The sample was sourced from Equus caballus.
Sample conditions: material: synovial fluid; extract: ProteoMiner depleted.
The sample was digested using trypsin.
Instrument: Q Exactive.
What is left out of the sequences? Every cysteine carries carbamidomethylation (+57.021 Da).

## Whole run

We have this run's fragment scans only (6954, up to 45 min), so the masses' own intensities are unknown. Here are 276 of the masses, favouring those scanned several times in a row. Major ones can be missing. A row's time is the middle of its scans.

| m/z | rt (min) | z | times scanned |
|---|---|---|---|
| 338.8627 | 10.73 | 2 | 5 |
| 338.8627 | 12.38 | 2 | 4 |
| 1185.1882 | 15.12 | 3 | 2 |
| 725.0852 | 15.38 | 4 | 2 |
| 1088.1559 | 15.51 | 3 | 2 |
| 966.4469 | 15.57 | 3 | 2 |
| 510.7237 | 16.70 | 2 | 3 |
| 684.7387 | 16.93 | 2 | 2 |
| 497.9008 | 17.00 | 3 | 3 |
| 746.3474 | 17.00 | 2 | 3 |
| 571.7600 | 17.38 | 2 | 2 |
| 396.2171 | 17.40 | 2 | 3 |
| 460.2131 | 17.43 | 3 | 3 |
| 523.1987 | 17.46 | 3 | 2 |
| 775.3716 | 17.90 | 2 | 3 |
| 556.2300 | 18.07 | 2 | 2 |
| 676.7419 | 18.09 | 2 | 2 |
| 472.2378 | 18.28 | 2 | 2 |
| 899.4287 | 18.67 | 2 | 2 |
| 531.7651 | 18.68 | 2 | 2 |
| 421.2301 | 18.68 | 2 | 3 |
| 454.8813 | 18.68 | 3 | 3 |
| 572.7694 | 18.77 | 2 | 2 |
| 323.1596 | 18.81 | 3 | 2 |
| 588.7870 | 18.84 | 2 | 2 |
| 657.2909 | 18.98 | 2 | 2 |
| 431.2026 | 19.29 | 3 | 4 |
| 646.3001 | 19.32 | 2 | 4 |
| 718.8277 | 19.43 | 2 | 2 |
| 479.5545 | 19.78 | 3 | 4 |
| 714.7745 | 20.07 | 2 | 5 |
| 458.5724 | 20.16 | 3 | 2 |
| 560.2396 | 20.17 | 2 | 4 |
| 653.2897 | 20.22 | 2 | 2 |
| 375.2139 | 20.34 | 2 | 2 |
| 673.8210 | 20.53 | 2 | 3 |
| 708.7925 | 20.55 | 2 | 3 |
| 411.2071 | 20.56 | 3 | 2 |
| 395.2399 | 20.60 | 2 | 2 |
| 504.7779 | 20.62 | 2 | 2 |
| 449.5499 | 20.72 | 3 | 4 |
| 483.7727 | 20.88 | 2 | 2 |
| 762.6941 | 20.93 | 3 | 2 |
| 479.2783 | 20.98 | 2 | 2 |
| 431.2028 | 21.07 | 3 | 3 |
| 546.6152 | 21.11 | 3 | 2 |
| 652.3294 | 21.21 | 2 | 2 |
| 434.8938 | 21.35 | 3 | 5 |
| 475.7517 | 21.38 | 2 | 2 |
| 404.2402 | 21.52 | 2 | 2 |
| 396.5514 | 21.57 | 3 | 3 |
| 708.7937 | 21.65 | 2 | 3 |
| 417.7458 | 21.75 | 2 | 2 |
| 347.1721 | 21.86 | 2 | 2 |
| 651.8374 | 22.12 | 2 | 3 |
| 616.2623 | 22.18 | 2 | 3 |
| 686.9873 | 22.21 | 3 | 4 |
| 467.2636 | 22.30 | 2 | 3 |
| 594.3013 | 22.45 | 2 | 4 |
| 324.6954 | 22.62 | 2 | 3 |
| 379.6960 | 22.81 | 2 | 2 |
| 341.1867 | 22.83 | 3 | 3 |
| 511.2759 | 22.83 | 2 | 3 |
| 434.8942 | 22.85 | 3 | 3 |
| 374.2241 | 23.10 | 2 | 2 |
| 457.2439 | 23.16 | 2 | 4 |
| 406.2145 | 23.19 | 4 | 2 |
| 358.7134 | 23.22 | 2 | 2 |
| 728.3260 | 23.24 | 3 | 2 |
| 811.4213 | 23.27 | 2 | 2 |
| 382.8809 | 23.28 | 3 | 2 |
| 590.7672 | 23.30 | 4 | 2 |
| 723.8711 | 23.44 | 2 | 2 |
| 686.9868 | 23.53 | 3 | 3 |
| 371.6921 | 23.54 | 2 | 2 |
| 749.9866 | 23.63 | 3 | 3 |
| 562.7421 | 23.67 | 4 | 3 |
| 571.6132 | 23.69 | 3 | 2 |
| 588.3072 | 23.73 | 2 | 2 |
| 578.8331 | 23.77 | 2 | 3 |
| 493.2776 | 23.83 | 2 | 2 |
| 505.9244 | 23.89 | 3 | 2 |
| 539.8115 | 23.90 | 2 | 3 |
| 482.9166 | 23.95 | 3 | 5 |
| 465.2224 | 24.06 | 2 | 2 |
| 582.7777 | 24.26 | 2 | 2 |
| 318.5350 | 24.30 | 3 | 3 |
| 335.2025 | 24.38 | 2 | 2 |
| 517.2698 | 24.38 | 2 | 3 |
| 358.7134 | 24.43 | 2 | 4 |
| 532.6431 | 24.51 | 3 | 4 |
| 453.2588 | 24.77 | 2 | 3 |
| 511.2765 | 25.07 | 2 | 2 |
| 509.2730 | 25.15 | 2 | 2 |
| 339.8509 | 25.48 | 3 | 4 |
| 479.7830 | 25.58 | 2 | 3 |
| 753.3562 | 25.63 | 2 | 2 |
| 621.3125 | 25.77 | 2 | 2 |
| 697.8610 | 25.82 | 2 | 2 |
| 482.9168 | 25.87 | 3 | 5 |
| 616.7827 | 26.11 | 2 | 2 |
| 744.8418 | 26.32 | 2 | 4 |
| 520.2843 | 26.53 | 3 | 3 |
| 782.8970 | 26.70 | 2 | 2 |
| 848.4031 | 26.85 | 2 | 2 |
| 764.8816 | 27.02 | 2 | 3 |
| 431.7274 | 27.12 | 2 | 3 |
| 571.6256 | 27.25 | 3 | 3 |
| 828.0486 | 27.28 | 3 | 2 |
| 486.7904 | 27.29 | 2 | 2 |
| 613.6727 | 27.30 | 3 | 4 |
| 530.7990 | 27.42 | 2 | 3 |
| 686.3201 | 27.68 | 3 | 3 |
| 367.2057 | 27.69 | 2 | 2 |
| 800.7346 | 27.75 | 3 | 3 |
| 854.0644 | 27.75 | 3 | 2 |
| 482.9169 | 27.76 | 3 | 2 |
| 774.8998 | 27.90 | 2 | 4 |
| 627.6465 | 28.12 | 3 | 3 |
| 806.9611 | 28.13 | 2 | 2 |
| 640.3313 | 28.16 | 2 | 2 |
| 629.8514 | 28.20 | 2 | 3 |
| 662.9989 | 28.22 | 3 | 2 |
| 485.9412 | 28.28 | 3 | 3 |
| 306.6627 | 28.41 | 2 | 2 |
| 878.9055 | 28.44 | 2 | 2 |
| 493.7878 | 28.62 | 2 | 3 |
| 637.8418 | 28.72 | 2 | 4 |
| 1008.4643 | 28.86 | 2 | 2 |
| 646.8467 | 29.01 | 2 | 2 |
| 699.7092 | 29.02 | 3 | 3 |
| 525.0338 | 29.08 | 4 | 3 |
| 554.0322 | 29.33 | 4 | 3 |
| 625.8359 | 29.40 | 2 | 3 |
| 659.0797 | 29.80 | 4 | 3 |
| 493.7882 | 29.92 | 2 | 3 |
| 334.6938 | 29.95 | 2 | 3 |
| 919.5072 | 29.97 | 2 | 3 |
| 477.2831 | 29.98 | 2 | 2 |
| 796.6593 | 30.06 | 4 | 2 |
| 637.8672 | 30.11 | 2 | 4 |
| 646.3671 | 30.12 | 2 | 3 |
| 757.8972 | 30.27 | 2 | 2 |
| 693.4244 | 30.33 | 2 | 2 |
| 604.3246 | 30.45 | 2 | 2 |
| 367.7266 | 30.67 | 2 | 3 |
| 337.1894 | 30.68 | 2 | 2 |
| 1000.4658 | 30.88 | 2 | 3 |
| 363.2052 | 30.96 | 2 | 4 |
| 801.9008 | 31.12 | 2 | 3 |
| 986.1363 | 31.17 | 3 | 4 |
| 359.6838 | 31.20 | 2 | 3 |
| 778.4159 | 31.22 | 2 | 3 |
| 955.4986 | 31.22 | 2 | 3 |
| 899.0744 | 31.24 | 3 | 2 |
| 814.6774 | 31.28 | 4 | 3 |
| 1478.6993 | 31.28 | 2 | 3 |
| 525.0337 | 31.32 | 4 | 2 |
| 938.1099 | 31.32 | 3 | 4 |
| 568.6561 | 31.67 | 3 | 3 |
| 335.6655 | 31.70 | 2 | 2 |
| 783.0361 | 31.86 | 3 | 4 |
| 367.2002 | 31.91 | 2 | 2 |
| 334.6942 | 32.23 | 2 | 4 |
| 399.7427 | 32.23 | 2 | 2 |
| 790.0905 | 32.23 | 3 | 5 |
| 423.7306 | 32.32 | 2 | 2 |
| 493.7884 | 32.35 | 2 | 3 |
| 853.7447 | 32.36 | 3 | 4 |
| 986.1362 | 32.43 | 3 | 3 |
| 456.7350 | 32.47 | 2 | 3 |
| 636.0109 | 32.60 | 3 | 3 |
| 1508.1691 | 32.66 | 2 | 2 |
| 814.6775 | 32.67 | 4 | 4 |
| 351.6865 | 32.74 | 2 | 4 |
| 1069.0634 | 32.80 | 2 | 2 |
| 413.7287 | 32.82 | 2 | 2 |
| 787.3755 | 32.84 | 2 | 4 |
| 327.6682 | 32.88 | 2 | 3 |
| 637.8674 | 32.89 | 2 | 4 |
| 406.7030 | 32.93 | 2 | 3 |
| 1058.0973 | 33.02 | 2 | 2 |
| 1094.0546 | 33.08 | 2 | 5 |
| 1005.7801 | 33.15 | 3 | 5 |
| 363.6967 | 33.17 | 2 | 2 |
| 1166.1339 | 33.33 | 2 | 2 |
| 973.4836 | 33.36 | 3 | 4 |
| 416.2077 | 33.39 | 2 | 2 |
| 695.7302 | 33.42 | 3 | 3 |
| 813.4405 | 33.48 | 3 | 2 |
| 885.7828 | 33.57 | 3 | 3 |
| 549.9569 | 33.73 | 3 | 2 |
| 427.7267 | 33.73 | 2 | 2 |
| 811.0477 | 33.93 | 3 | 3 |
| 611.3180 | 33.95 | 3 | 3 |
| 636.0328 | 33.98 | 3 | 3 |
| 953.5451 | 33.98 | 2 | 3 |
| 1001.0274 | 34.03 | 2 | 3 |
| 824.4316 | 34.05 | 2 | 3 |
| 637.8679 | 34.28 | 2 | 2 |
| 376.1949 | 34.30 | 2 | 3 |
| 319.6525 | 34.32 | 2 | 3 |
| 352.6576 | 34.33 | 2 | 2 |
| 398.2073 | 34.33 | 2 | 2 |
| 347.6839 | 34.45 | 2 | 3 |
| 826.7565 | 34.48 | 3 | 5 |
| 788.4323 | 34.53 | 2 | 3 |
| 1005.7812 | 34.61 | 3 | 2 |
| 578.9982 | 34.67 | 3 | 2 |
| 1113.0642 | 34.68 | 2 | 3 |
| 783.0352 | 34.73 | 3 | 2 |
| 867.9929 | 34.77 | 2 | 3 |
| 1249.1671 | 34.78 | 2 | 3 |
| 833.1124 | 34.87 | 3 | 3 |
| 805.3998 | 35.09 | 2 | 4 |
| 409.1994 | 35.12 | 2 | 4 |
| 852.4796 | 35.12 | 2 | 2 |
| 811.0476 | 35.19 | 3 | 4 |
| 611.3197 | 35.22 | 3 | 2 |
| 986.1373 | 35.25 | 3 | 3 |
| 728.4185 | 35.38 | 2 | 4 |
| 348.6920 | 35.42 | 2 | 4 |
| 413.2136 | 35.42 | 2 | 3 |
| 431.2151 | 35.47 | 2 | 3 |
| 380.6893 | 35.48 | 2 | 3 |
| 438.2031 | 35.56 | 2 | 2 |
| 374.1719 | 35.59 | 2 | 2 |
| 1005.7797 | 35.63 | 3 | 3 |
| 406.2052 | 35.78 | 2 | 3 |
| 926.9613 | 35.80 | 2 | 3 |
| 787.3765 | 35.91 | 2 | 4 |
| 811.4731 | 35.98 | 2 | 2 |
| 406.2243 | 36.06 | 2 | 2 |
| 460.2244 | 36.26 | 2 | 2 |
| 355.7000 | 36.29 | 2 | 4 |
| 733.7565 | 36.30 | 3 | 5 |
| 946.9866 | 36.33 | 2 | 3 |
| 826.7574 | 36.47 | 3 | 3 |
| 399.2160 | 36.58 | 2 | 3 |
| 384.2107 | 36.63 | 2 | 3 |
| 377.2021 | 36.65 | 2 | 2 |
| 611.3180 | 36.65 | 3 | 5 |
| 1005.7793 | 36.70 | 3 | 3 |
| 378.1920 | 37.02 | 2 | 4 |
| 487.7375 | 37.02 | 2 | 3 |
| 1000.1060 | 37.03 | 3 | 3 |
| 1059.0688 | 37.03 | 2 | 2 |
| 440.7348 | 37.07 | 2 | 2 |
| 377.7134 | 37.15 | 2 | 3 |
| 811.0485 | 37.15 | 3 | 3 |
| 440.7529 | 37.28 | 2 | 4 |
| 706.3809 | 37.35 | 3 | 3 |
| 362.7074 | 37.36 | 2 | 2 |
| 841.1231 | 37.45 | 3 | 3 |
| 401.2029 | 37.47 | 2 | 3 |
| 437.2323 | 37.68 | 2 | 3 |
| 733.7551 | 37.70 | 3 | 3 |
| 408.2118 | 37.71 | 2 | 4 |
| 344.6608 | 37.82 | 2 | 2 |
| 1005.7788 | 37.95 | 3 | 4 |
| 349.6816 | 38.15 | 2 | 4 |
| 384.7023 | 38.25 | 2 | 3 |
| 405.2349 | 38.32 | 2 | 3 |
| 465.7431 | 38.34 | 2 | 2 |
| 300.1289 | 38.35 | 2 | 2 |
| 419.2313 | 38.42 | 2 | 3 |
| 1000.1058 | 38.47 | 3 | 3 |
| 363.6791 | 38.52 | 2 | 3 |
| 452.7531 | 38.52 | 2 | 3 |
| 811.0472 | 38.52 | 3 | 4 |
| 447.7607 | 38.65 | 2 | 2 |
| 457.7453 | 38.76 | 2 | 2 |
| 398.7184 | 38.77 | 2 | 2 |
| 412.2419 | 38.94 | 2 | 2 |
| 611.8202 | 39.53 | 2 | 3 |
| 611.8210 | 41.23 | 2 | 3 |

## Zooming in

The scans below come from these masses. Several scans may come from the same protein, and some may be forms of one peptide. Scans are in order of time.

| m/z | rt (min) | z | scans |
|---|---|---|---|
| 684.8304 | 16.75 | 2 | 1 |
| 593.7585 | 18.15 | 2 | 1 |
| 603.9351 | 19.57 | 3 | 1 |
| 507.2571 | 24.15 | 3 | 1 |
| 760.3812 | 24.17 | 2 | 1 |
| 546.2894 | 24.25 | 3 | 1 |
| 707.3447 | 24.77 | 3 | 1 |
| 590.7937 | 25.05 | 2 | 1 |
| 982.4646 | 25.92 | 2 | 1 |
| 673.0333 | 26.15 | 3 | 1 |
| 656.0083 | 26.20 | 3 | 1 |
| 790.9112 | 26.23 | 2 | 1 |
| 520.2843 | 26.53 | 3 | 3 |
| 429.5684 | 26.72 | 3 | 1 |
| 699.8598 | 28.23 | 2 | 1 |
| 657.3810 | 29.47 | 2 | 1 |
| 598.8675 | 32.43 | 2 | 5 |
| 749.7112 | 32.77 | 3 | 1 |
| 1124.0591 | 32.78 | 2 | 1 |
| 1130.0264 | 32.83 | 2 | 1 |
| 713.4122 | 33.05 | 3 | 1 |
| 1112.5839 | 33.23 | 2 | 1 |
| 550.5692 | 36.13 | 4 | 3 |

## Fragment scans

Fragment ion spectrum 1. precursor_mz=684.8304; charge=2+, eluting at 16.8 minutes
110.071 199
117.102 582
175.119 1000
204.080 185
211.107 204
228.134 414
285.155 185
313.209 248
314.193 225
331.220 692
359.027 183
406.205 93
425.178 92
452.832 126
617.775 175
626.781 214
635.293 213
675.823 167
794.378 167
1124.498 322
Matched peaks:
175.119	y1
331.220	y2
228.134	b2
1124.498	y10-17
313.209	y2-18
314.193	y2-17
626.781	y11-17^2
635.293	y11^2
211.107	b2-17
285.155	b3
675.823	precursor-18^2
794.378	y6-17
406.205	y6^2
Sequence: VQGSGETTYDRR [confident]

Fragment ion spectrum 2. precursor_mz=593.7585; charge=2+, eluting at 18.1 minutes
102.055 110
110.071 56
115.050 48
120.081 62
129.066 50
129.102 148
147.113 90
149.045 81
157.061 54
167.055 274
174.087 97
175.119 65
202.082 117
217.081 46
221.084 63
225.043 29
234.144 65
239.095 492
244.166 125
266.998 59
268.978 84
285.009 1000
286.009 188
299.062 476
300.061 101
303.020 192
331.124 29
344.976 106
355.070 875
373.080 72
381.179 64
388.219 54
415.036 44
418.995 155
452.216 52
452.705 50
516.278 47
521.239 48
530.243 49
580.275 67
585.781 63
Matched peaks:
129.102	y1-18
202.082	b2
102.055	immonium E
174.087	a2
147.113	y1
580.275	y6
234.144	y2
381.179	y3
120.081	immonium F
388.219	y4-64
452.216	y4
516.278	y6-64
331.124	b3
Sequence: NSEEFGAAM(+15.99)SK [fairly confident]

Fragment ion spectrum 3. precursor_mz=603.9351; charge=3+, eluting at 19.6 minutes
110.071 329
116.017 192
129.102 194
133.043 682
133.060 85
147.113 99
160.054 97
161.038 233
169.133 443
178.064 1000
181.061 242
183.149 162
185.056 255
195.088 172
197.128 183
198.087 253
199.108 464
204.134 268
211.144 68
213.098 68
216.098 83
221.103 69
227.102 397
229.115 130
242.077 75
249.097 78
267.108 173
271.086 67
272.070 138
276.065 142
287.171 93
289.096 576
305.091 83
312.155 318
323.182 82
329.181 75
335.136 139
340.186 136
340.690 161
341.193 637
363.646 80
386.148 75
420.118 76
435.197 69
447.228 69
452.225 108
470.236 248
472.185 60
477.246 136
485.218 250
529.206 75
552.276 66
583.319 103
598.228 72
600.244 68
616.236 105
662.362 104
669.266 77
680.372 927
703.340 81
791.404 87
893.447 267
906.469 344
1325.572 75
Matched peaks:
680.372	y6
133.043	a1
341.193	y3
289.096	b2
199.108	internal-PE-28
169.133	internal-PV-28
227.102	internal-PE
906.469	y8
110.071	immonium H
312.155	internal-PVD
204.134	y2
485.218	b4
470.236	y4
129.102	y1-18
197.128	internal-PV
267.108	internal-EH
195.088	internal-HG
183.149	internal-PI-28
340.690	y6^2
276.065	internal-DC
272.070	b2-17
340.186	internal-EPI
477.246	internal-PIEH
452.225	y4-18
616.236	internal-PVDCGS
662.362	y6-18
583.319	y5
147.113	y1
791.404	y7-18
305.091	internal-CGS
323.182	y3-18
703.340	internal-PEPIEH
249.097	internal-EH-18
420.118	internal-DCGS
1325.572	y12
529.206	internal-PVDCG
386.148	b3
211.144	internal-PI
600.244	b5
271.086	b2-18
472.185	internal-PVDC
Sequence: CQPVDCGSPEPIEHGK [confident]

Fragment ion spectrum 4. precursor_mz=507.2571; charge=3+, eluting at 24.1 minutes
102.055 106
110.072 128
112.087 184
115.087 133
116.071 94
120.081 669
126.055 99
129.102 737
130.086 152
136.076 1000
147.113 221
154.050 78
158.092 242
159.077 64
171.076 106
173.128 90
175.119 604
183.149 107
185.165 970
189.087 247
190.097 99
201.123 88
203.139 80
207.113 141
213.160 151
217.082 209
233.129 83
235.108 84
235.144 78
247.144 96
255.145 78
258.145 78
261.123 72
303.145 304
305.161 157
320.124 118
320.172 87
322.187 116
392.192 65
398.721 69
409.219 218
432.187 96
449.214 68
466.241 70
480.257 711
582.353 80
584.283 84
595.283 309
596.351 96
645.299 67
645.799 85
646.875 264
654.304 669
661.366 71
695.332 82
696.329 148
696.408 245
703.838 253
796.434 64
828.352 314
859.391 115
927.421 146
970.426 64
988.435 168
Matched peaks:
136.076	immonium Y
185.165	a2
480.257	y4
654.304	y10^2
120.081	immonium F
175.119	y1
595.283	y5
703.838	y11^2
189.087	internal-TD-28
158.092	y1-17
409.219	y3
217.082	internal-TD
112.087	immonium R-17
988.435	y8
305.161	y2-17
213.160	b2
696.329	y6
207.113	internal-SF-28
322.187	y2
859.391	y7
102.055	immonium E
320.172	internal-YR
645.799	y10-18^2 13C
235.108	internal-SF
695.332	y11-17^2
661.366	b5
449.214	internal-YRE
645.299	y10-18^2
392.192	y3-17
159.077	internal-AS
970.426	y8-18
Sequence: LVYREYTDASFR [confident]

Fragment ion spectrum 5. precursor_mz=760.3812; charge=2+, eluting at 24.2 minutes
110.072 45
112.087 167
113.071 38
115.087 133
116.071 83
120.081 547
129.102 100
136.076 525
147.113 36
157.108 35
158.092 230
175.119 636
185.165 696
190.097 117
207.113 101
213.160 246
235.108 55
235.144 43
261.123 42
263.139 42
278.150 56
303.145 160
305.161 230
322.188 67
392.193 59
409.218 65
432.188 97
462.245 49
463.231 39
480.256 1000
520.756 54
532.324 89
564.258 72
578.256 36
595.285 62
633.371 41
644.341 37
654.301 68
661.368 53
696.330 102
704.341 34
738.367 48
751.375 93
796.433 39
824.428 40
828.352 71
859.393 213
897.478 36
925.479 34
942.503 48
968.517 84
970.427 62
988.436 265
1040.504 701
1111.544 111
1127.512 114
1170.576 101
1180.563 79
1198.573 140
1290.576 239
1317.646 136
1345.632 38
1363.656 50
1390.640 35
Same neutral mass as scan 4, in a different charge state and at about the same time. Recurring here: that scan's y2, y3, y4, y5, y6, y7, y8 and y10^2.
Matched peaks:
480.256	y4
1040.504	b8
185.165	a2
175.119	y1
120.081	immonium F
136.076	immonium Y
988.436	y8
213.160	b2
1290.576	y10-17
158.092	y1-17
305.161	y2-17
859.393	y7
112.087	immonium R-17
1198.573	b10
1317.646	a11
1127.512	y9-17
1111.544	b9
696.330	y6
207.113	internal-SF-28
1170.576	a10
751.375	precursor-18^2
532.324	b4
1180.563	b10-18
564.258	y9-17^2
654.301	y10^2
322.188	y2
409.218	y3
970.427	y8-18
595.285	y5
392.193	y3-17
235.108	internal-SF
520.756	b8^2
661.368	b5
462.245	y4-18
235.144	internal-VY-28
263.139	internal-VY
633.371	a5
824.428	b6
796.433	a6
463.231	y4-17
1345.632	b11
644.341	b5-17
578.256	y5-17
897.478	a7
157.108	y1-18
925.479	b7
Sequence: LVYREYTDASFR [confident]

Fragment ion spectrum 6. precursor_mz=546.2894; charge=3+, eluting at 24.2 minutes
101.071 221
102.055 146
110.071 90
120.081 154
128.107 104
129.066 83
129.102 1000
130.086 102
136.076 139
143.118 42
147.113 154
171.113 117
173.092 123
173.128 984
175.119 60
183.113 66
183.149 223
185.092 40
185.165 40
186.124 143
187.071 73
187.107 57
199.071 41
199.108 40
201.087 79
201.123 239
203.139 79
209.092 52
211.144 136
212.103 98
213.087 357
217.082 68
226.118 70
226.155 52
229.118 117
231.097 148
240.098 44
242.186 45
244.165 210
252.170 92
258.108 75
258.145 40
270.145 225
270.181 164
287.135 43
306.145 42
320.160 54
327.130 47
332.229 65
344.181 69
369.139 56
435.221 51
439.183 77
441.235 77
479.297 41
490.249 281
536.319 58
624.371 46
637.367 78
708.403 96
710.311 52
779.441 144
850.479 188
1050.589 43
Matched peaks:
129.102	y1-18
173.128	a2
201.123	b2
850.479	y9
147.113	y1
120.081	immonium F
102.055	immonium E
779.441	y8
130.086	y1-17
708.403	y7
637.367	y6
258.108	internal-EGA
183.113	b2-18
332.229	y3
536.319	y5
240.098	internal-EGA-18
1050.589	y11
306.145	internal-TGF
479.297	y4
Sequence: TVEGAESIAAATGFGKK [confident]

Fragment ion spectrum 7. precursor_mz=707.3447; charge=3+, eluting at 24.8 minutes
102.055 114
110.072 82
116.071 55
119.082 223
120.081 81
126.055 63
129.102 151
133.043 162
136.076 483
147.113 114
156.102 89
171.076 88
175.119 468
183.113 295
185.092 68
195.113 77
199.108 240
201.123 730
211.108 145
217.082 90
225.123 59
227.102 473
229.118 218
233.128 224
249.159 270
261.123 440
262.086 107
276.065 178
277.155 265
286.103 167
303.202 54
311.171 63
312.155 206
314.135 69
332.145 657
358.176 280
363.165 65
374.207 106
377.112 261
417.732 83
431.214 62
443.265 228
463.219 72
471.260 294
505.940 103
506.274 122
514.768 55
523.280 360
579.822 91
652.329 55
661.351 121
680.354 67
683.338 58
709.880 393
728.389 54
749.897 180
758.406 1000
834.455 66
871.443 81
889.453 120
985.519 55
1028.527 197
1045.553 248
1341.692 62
Matched peaks:
758.406	y13^2
201.123	a2
136.076	immonium Y
175.119	y1
261.123	internal-PY
709.880	y12^2
523.280	y9^2
471.260	internal-PPYI
358.176	internal-PPY
249.159	internal-YI-28
277.155	internal-YI
377.112	internal-TCD
1045.553	y9
233.128	internal-PY-28
229.118	b2
312.155	b3-18
1028.527	y9-17
749.897	y13-17^2
276.065	internal-CD
133.043	immonium C(cam)
211.108	b2-18
661.351	y11^2
102.055	a1
262.086	internal-TC
374.207	internal-PYI
579.822	y10^2
417.732	y7^2
195.113	internal-PP
185.092	internal-SP
834.455	y7
514.768	y9-17^2
Sequence: EVTCDPPYIPNGVYSPRR [fairly confident]

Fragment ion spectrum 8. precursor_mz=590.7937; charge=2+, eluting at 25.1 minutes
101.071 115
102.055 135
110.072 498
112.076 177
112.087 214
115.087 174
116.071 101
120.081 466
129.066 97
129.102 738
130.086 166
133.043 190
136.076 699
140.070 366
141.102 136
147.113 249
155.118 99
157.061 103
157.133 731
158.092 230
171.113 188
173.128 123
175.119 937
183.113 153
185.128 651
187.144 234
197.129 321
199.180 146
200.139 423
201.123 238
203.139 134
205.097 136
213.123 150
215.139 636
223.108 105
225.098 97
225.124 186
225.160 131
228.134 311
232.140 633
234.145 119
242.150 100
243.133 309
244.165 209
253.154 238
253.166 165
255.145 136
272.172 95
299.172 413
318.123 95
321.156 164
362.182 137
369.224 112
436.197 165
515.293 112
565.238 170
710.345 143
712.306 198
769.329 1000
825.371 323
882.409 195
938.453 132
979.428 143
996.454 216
Matched peaks:
769.329	y6
175.119	y1
157.133	a2
185.128	b2
120.081	immonium F
299.172	b3
158.092	y1-17
996.454	y8
112.087	immonium R-17
712.306	y5
882.409	y7
133.043	immonium C(cam)
565.238	y4
436.197	y3
979.428	y8-17
102.055	immonium E
318.123	y2-17
Sequence: ALNIGFETCR [confident]

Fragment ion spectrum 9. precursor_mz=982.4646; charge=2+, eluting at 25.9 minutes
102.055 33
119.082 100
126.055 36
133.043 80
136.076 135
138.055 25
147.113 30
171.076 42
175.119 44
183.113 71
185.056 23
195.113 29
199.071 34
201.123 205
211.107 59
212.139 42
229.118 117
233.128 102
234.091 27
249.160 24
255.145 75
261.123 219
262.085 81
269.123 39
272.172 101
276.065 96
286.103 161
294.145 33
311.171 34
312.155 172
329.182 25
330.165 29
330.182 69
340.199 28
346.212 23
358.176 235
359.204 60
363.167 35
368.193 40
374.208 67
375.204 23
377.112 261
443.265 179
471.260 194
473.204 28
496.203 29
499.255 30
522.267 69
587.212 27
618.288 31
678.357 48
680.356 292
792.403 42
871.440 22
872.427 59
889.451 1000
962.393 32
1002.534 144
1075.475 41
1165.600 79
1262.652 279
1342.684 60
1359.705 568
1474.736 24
Compared with scan 7, this peptide measures about 156.10 Da lighter. Shared peaks include scan 7's b2 and y1. Moved by the same mass, divided by the ion's charge: that scan's y7 to 678.357 (y6 here), y9 to 889.451 (y8 here), y13^2 to 680.356 (y12^2 here).
Matched peaks:
889.451	y8
1359.705	y12
680.356	y12^2
1262.652	y11
377.112	internal-TCD
358.176	internal-PPY
261.123	internal-PY
201.123	a2
471.260	internal-PPYI
312.155	b3-18
1002.534	y9
136.076	immonium Y
229.118	b2
233.128	internal-PY-28
272.172	y2
276.065	internal-CD
262.085	internal-TC
133.043	immonium C(cam)
1165.600	y10
255.145	y2-17
522.267	y4
374.208	internal-PYI
359.204	y3
1342.684	y12-17
872.427	y8-17
211.107	b2-18
678.357	y6
175.119	y1
792.403	y7
1075.475	b9
368.193	internal-PNGV
269.123	internal-PNG
102.055	a1
962.393	b8
618.288	internal-PNGVYS
330.165	b3
195.113	internal-PP
473.204	internal-DPPY
234.091	internal-TC-28
587.212	b5-18
1474.736	y13
871.440	y8-18
Sequence: EVTCDPPYIPNGVYSPR [confident]

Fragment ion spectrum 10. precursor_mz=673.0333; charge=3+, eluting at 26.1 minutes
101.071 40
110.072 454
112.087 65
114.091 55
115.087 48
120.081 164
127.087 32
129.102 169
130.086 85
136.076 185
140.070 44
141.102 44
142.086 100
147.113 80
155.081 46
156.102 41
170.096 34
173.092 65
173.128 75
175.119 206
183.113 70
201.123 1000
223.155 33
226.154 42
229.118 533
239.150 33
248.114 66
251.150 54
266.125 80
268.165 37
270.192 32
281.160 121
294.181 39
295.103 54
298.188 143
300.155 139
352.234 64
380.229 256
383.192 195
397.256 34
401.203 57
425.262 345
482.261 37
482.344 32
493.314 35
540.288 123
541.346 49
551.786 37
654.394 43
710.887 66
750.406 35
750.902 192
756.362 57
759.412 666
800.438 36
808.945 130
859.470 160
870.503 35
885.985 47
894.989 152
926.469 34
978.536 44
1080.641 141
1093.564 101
Matched peaks:
201.123	a2
759.412	y13^2
229.118	b2
110.072	immonium H
425.262	y3
175.119	y1
383.192	b4-18
750.902	y13-17^2
859.470	y15^2
894.989	y16^2
300.155	b3
808.945	y14^2
540.288	y4
710.887	y12^2
173.092	internal-AT
112.087	immonium R-17
756.362	y6
401.203	b4
251.150	internal-HI
885.985	y16-18^2
155.081	internal-AT-18
101.071	immonium Q
294.181	internal-VPP
482.261	b5-18
800.438	y14-17^2
750.406	y13-18^2
926.469	y8
223.155	internal-HI-28
270.192	y2-18
Sequence: DLATVPPRLQAVTDDHIR [confident]
Likely co-fragmented peptide: GAHPLSIEPIGVR, 2+, precursor 673.38. Ions: b3 266.125, y5 541.346, y8 870.503, y10 1080.641

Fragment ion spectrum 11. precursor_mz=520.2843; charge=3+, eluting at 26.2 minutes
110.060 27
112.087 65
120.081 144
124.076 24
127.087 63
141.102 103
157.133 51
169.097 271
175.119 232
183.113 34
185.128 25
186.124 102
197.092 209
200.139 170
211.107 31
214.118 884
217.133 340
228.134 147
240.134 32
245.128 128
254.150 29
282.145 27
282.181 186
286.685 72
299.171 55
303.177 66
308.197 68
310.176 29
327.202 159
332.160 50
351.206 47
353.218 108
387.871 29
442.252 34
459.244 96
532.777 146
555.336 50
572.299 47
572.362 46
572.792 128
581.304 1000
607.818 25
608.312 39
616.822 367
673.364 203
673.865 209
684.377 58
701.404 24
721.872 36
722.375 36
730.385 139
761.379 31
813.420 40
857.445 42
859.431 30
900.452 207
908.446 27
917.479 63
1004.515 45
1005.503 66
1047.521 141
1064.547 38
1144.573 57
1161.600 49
Matched peaks:
581.304	y9^2
214.118	b2
616.822	y10^2
217.133	internal-PF-28
169.097	internal-AP
175.119	y1
197.092	b2-17
673.865	y11^2 13C
900.452	y7-17
673.364	y11^2
282.181	internal-LAP
200.139	internal-NL-28
327.202	b3
228.134	internal-NL
532.777	y8^2
120.081	immonium F
1047.521	y8-17
730.385	y12^2
572.792	y9-17^2
245.128	internal-PF
141.102	internal-AP-28
186.124	a2
459.244	y7^2
286.685	y4^2
303.177	y2
112.087	immonium R-17
917.479	y7
684.377	y5-17
1144.573	y9-17
299.171	internal-NLA
157.133	internal-LA-28
332.160	internal-PFS
555.336	y4-17
1161.600	y9
572.299	y9-18^2
351.206	y5^2
572.362	y4
813.420	y6-17
608.312	y10-17^2
1064.547	y8
722.375	y12-17^2 13C
721.872	y12-17^2
442.252	y3-17
310.176	b3-17
607.818	y10-18^2
185.128	internal-LA
701.404	y5
Sequence: VNLAPFSEELRQR [confident]

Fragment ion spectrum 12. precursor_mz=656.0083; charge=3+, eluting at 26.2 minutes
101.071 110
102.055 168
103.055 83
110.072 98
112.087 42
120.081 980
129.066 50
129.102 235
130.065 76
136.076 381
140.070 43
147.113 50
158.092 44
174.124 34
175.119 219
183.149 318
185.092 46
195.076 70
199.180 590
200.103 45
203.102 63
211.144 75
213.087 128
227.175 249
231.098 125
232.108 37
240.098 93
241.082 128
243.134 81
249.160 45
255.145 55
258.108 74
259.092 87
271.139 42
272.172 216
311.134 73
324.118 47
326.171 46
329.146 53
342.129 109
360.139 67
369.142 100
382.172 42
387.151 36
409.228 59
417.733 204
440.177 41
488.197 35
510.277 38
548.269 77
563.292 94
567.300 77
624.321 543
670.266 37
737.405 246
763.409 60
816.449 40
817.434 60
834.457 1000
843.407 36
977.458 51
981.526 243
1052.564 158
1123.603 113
Matched peaks:
834.457	y8
120.081	immonium F
199.180	a2
624.321	y6
183.149	internal-PL-28
227.175	b2
737.405	y7
981.526	y9
175.119	y1
272.172	y2
417.733	y8^2
102.055	immonium E
1052.564	y10
241.082	internal-EE-18
213.087	internal-ET-18
231.098	internal-ET
1123.603	y11
101.071	immonium Q
342.129	internal-ETE-18
369.142	internal-EEQ-18
110.072	immonium H
563.292	internal-PLGGTH
240.098	internal-EQ-18
259.092	internal-EE
243.134	internal-LE
567.300	y5
211.144	internal-PL
258.108	internal-EQ
311.134	internal-EQA-18
360.139	internal-ETE
203.102	internal-ET-28
817.434	y8-17
409.228	y3
255.145	y2-17
329.146	internal-EQA
200.103	internal-QA
158.092	y1-17
271.139	internal-QAA
112.087	immonium R-17
816.449	y8-18
510.277	y4
843.407	b7
387.151	internal-EEQ
488.197	internal-TEEQ
Sequence: LLETEEQAAFPLGGTHPR [confident]

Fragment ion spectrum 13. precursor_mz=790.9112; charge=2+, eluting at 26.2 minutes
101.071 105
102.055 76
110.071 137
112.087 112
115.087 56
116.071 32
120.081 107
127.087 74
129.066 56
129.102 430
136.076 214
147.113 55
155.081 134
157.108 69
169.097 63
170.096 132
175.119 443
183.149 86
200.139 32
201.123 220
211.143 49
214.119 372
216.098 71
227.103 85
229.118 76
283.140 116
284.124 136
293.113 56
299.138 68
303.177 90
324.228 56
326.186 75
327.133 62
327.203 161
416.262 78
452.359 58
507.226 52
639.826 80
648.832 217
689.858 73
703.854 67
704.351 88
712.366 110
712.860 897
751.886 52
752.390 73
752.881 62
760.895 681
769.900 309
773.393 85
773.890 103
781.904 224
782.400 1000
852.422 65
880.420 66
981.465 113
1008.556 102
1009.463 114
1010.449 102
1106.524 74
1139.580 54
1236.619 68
Against scan 11, the neutral mass is about 21.98 Da heavier. The peaks in common include scan 11's b2, b3, y1 and y2.
Matched peaks:
782.400	precursor-17^2
175.119	y1
214.119	b2
781.904	precursor-18^2
327.203	b3
1009.463	b9
981.465	a9
112.087	immonium R-17
712.366	b7-17
120.081	immonium F
101.071	immonium Q
303.177	y2
704.351	b12^2 13C
639.826	b11^2
102.055	immonium E
157.108	y1-18
1236.619	y10-18
703.854	b12^2
880.420	b8
852.422	y6
Sequence: VNLAPFSEELRQR with a sodium ion in place of a proton (+21.982 Da); the site is not settled [fairly confident]

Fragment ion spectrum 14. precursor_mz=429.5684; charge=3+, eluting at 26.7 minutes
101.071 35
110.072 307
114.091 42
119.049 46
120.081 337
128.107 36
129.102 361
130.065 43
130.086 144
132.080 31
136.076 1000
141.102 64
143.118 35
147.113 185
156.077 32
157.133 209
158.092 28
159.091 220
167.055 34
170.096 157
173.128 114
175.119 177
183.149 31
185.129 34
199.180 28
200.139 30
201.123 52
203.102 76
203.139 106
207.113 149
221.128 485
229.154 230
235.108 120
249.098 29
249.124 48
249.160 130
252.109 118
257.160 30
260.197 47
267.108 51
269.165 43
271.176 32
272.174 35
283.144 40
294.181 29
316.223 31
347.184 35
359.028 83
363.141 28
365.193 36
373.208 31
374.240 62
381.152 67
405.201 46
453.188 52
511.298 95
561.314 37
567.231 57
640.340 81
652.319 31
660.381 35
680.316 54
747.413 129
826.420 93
Matched peaks:
136.076	immonium Y
129.102	y1-18
110.072	immonium H
159.091	immonium W
147.113	y1
130.086	y1-17
249.160	a2
511.298	y4
826.420	y6
640.340	y5
381.152	internal-EHN
374.240	y3
567.231	internal-WEHN
453.188	internal-WEH
260.197	y2
405.201	y6-17^2
365.193	internal-HNI
363.141	internal-EHN-18
Sequence: IYAIWEHNIK [confident]

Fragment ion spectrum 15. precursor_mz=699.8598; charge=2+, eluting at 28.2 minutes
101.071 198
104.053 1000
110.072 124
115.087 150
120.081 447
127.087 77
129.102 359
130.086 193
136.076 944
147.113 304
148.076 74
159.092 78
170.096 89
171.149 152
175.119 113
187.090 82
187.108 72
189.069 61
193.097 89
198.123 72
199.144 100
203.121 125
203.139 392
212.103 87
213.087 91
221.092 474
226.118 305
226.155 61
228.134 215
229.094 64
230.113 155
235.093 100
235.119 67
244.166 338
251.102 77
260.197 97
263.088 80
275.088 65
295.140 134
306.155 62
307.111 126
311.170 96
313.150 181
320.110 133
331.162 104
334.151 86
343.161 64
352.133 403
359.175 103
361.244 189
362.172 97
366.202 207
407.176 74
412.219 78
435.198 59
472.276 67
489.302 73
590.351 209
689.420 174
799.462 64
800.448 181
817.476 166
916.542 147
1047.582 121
Matched peaks:
104.053	immonium M
136.076	immonium Y
221.092	b2
352.133	b3
129.102	y1-18
147.113	y1
228.134	internal-VQ
590.351	y5
101.071	immonium Q
130.086	y1-17
361.244	y3
800.448	y7-17
313.150	internal-TQT-18
689.420	y6
817.476	y7
230.113	internal-TQ
916.542	y8
320.110	internal-GMM
1047.582	y9
331.162	internal-TQT
359.175	internal-MVQ
235.093	internal-MM-28
260.197	y2
193.097	a2
212.103	internal-TQ-18
263.088	internal-MM
489.302	y4
472.276	y4-17
799.462	y7-18
189.069	internal-GM
Sequence: YGMMVQVTQTLK [confident]

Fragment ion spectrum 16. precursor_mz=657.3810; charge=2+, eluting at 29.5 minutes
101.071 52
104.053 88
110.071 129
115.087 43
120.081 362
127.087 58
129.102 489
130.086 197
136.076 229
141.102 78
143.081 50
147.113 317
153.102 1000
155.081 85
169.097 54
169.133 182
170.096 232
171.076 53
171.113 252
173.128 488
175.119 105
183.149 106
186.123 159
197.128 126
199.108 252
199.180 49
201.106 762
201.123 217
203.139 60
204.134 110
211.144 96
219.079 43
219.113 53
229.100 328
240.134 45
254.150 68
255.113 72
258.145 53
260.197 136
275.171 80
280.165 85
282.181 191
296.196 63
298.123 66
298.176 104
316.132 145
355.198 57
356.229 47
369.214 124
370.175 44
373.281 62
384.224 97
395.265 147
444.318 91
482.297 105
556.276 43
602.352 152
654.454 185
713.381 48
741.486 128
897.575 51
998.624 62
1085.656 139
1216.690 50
Matched peaks:
201.106	a2
129.102	y1-18
229.100	b2
147.113	y1
130.086	y1-17
282.181	internal-PLA
654.454	y6
395.265	internal-PLAL
316.132	b3
1085.656	y11
260.197	y2
741.486	y7
369.214	internal-SPLA
298.176	internal-SPL
444.318	y4
104.053	immonium M
280.165	internal-SPL-18
298.123	b3-18
373.281	y3
998.624	y10
258.145	internal-TGV
897.575	y9
1216.690	y12
240.134	internal-TGV-18
Sequence: PMSTGVSPLALIK [confident]

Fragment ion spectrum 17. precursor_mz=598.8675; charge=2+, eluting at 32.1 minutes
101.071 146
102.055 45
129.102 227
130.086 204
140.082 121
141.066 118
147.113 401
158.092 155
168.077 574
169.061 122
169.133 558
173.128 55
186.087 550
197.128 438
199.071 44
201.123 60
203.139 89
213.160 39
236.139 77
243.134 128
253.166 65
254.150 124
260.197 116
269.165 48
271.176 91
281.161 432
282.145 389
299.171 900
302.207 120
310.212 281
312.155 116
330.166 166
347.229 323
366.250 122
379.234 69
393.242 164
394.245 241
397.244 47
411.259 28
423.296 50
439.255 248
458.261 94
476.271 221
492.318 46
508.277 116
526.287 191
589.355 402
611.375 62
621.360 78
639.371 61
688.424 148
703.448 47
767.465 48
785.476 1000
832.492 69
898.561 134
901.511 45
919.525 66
Matched peaks:
785.476	y7
299.171	b3
168.077	b2-18
169.133	internal-PV-28
186.087	b2
197.128	internal-PV
281.161	b3-18
589.355	y5
147.113	y1
282.145	b3-17
347.229	y3
310.212	internal-LPV
439.255	internal-PVLE
394.245	b4-18
129.102	y1-18
476.271	y4
130.086	y1-17
526.287	internal-PVLES
330.166	internal-LES
393.242	y7^2
158.092	a2
688.424	y6
101.071	a1
898.561	y8
243.134	internal-LE
169.061	b2-17
260.197	y2
312.155	internal-LES-18
458.261	y4-18
271.176	a3
832.492	b8-18
919.525	b9-18
639.371	internal-PVLESL
201.123	internal-SL
173.128	internal-SL-28
423.296	internal-LLPV
767.465	y7-18
703.448	b7-18
102.055	immonium E
213.160	internal-VL
Sequence: QGLLPVLESLK [confident]

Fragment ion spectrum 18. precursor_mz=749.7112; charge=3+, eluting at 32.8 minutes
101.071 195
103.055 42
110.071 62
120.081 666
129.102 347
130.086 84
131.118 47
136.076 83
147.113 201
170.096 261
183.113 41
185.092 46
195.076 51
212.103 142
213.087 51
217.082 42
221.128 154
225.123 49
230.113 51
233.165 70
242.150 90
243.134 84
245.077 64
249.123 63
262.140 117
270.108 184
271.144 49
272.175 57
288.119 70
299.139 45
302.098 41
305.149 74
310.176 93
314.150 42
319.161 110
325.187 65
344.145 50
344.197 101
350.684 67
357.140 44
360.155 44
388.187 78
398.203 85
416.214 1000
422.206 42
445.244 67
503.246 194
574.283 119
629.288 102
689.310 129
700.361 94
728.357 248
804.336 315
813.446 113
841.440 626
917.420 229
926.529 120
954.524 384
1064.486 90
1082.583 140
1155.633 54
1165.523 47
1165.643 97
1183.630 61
Matched peaks:
416.214	y4
120.081	immonium F
841.440	b7
954.524	b8
129.102	y1-18
804.336	y8
728.357	b6
917.420	y9
147.113	y1
101.071	immonium Q
503.246	y5
270.108	internal-PGD
221.128	internal-TF-28
212.103	internal-QT-18
1082.583	b9
689.310	y7
926.529	a8
574.283	y6
262.140	y2
813.446	a7
319.161	y3
629.288	b5
700.361	a6
242.150	internal-LQ
1064.486	y10
398.203	y4-18
130.086	y1-17
245.077	b2
249.123	internal-TF
1183.630	b10
1155.633	a10
230.113	internal-QT
344.145	b3
185.092	internal-SP
357.140	internal-SPGD
217.082	a2
302.098	internal-DDA
Sequence: DEVREVLLQTFLDDASPGDK [confident]

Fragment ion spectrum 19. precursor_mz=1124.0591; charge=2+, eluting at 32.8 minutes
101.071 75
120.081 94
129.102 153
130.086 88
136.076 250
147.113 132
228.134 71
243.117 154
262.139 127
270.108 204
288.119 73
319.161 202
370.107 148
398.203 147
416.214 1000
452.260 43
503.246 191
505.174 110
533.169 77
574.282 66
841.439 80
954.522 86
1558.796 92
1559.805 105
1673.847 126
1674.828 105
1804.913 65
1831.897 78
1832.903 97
Same neutral mass as scan 18, at another charge and at about the same time. The peaks in common include scan 18's b7, b8, y1, y2, y3, y4, y5 and y6.
Matched peaks:
416.214	y4
270.108	internal-PGD
319.161	y3
503.246	y5
129.102	y1-18
398.203	y4-18
147.113	y1
262.139	y2
1673.847	b14
1559.805	b13 13C
1832.903	b16 13C
120.081	immonium F
1558.796	b13
130.086	y1-17
954.522	b8
841.439	b7
1831.897	b16
101.071	immonium Q
574.282	y6
Sequence: DEVREVLLQTFLDDASPGDK [fairly confident]

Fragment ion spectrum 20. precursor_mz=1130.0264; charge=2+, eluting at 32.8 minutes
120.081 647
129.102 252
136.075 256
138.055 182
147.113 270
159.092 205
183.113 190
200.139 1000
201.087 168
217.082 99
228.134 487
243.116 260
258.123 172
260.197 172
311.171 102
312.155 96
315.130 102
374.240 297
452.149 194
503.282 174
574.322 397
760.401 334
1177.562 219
Matched peaks:
200.139	a2
120.081	immonium F
228.134	b2
574.322	y5
760.401	y6
374.240	y3
147.113	y1
136.075	immonium Y
129.102	y1-18
1177.562	y10
159.092	immonium W
503.282	y4
258.123	internal-AW
260.197	y2
201.087	internal-AE
315.130	internal-AEN
311.171	b3-18
217.082	internal-TD
312.155	b3-17
Sequence: NLTDFAEQYSMQAWAENLK [fairly confident]

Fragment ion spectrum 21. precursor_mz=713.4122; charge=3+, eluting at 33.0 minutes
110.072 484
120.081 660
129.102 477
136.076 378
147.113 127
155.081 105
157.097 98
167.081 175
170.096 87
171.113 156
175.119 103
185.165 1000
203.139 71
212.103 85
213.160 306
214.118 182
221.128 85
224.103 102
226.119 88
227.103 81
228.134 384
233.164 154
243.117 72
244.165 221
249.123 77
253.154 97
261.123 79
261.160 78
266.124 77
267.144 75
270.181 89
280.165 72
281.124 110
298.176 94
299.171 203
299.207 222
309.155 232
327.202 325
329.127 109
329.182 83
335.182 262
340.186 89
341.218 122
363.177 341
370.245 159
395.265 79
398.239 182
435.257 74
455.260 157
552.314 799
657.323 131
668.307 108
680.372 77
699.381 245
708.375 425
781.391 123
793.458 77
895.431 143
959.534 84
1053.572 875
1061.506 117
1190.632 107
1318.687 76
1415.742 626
Matched peaks:
185.165	a2
1053.572	y9
1415.742	y13
110.072	immonium H
708.375	y13^2
228.134	internal-GGL
136.076	immonium Y
363.177	internal-PGAH
327.202	b4
213.160	b2
299.207	a4
214.118	internal-VGG
341.218	internal-GLVA
1190.632	y10
175.119	y1
270.181	b3
226.119	internal-PGA
266.124	internal-GAH
793.458	y7
680.372	y6
1318.687	y12
Sequence: IVGGLVALPGAHPYIAALYSR [confident]
Likely co-fragmented peptide: CPAPELLGGPSVFIFPPNPK, 3+, precursor 713.04. Ions: y1 147.113, y2 244.165, b3 329.127, y4 455.260, y5 552.314, b6 668.307, y6 699.381, b7 781.391, b9 895.431, y8 959.534

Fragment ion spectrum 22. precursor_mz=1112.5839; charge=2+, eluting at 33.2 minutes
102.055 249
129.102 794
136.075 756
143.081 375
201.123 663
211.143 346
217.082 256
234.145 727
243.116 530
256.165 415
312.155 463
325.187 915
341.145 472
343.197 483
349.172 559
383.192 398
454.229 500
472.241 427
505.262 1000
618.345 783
Matched peaks:
505.262	y5
325.187	b4-18
129.102	y1-18
618.345	y6
136.075	immonium Y
234.145	y2
201.123	internal-LS
349.172	y3
454.229	b5-18
343.197	b4
472.241	b5
256.165	b3
143.081	b2
217.082	internal-SE
102.055	immonium E
Sequence: AALSEISLGSAYQAMILGVDSK [fairly confident]

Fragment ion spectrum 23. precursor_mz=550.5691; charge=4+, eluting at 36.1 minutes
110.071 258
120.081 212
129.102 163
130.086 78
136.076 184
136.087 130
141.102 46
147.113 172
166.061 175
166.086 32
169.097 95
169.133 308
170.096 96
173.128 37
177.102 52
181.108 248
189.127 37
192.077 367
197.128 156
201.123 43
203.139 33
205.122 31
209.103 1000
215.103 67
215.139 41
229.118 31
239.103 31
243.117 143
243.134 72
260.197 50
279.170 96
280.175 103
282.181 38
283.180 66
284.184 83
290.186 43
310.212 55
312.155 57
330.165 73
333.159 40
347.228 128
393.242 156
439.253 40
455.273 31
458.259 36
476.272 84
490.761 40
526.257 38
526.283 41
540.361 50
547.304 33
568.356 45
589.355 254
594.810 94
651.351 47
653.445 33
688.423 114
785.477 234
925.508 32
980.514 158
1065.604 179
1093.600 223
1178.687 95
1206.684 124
Against scan 17, this peptide measures about 1002.53 Da heavier. Recurring here: that scan's y1, y2, y3, y4, y5, y6, y7 and y7^2.
Matched peaks:
209.103	b2
169.133	internal-PV-28
110.071	immonium H
589.355	y5
181.108	a2
785.477	y7
147.113	y1
129.102	y1-18
197.128	internal-PV
393.242	y7^2
347.228	y3
688.423	y6
169.097	internal-PA
594.810	b11^2
476.272	y4
130.086	y1-17
330.165	internal-LES
243.134	internal-LE
312.155	internal-LES-18
310.212	internal-LPV
260.197	y2
651.351	b12^2
141.102	internal-PA-28
201.123	internal-SL
215.139	internal-LE-28
439.253	internal-PVLE
282.181	internal-PAL
173.128	internal-SL-28
458.259	y4-18
229.118	internal-DL
455.273	internal-LRQG
Sequence: AHPALEDLRQGLLPVLESLK [confident]

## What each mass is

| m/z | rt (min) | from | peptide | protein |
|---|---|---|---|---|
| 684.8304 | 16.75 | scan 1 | VQGSGETTYDRR | APOB |
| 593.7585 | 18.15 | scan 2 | NSEEFGAAM(+15.99)SK | APOB |
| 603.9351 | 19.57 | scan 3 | CQPVDCGSPEPIEHGK | C1S |
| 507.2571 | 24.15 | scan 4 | LVYREYTDASFR | Ceruloplasmin (F6PQ46) |
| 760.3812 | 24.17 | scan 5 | LVYREYTDASFR | Ceruloplasmin (F6PQ46) |
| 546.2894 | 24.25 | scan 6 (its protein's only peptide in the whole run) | TVEGAESIAAATGFGKK | SNCA (rests on one peptide) |
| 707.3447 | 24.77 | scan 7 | EVTCDPPYIPNGVYSPRR | CFH |
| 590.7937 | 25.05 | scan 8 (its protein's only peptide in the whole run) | ALNIGFETCR | CD44 (rests on one peptide) |
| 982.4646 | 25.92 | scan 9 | EVTCDPPYIPNGVYSPR | CFH |
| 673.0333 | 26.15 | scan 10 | DLATVPPRLQAVTDDHIR | BLVRB |
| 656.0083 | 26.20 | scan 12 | LLETEEQAAFPLGGTHPR | G6PC1 |
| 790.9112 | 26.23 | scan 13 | VNLAPFSEELRQR + a sodium ion in place of a proton (+21.982 Da) (site open) | APOA1 |
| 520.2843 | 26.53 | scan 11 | VNLAPFSEELRQR | APOA1 |
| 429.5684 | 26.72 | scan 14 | IYAIWEHNIK | APOB |
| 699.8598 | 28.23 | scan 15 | YGMMVQVTQTLK | APOB |
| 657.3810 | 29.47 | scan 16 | PMSTGVSPLALIK | APOB |
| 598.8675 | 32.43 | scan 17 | QGLLPVLESLK | APOA1 |
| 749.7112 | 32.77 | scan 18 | DEVREVLLQTFLDDASPGDK | APOB |
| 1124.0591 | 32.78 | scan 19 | DEVREVLLQTFLDDASPGDK | APOB |
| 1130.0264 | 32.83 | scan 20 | NLTDFAEQYSMQAWAENLK | APOB |
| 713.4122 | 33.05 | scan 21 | IVGGLVALPGAHPYIAALYSR | F12 |
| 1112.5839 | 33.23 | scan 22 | AALSEISLGSAYQAMILGVDSK | APOB |
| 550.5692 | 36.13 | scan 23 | AHPALEDLRQGLLPVLESLK | APOA1 |

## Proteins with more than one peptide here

- Scans 1, 2, 14, 15, 16, 18, 19, 20 and 22: 8 peptides of Apolipoprotein B (APOB, A0A3Q2HRX3). These scans cover residues 113-123, 212-224, 271-282, 533-552, 1399-1410, 1697-1718, 2555-2573 and 3551-3560 of its 4562 residues.
- Scans 7 and 9: 2 peptides of Complement factor H (CFH, F7E3H8). These scans cover residues 272-289 of its 1192 residues.
- Scans 11, 13, 17 and 23: 3 peptides of Apolipoprotein A-I (APOA1, A0A9L0RR06). These scans cover residues 169-181 and 215-234 of its 251 residues.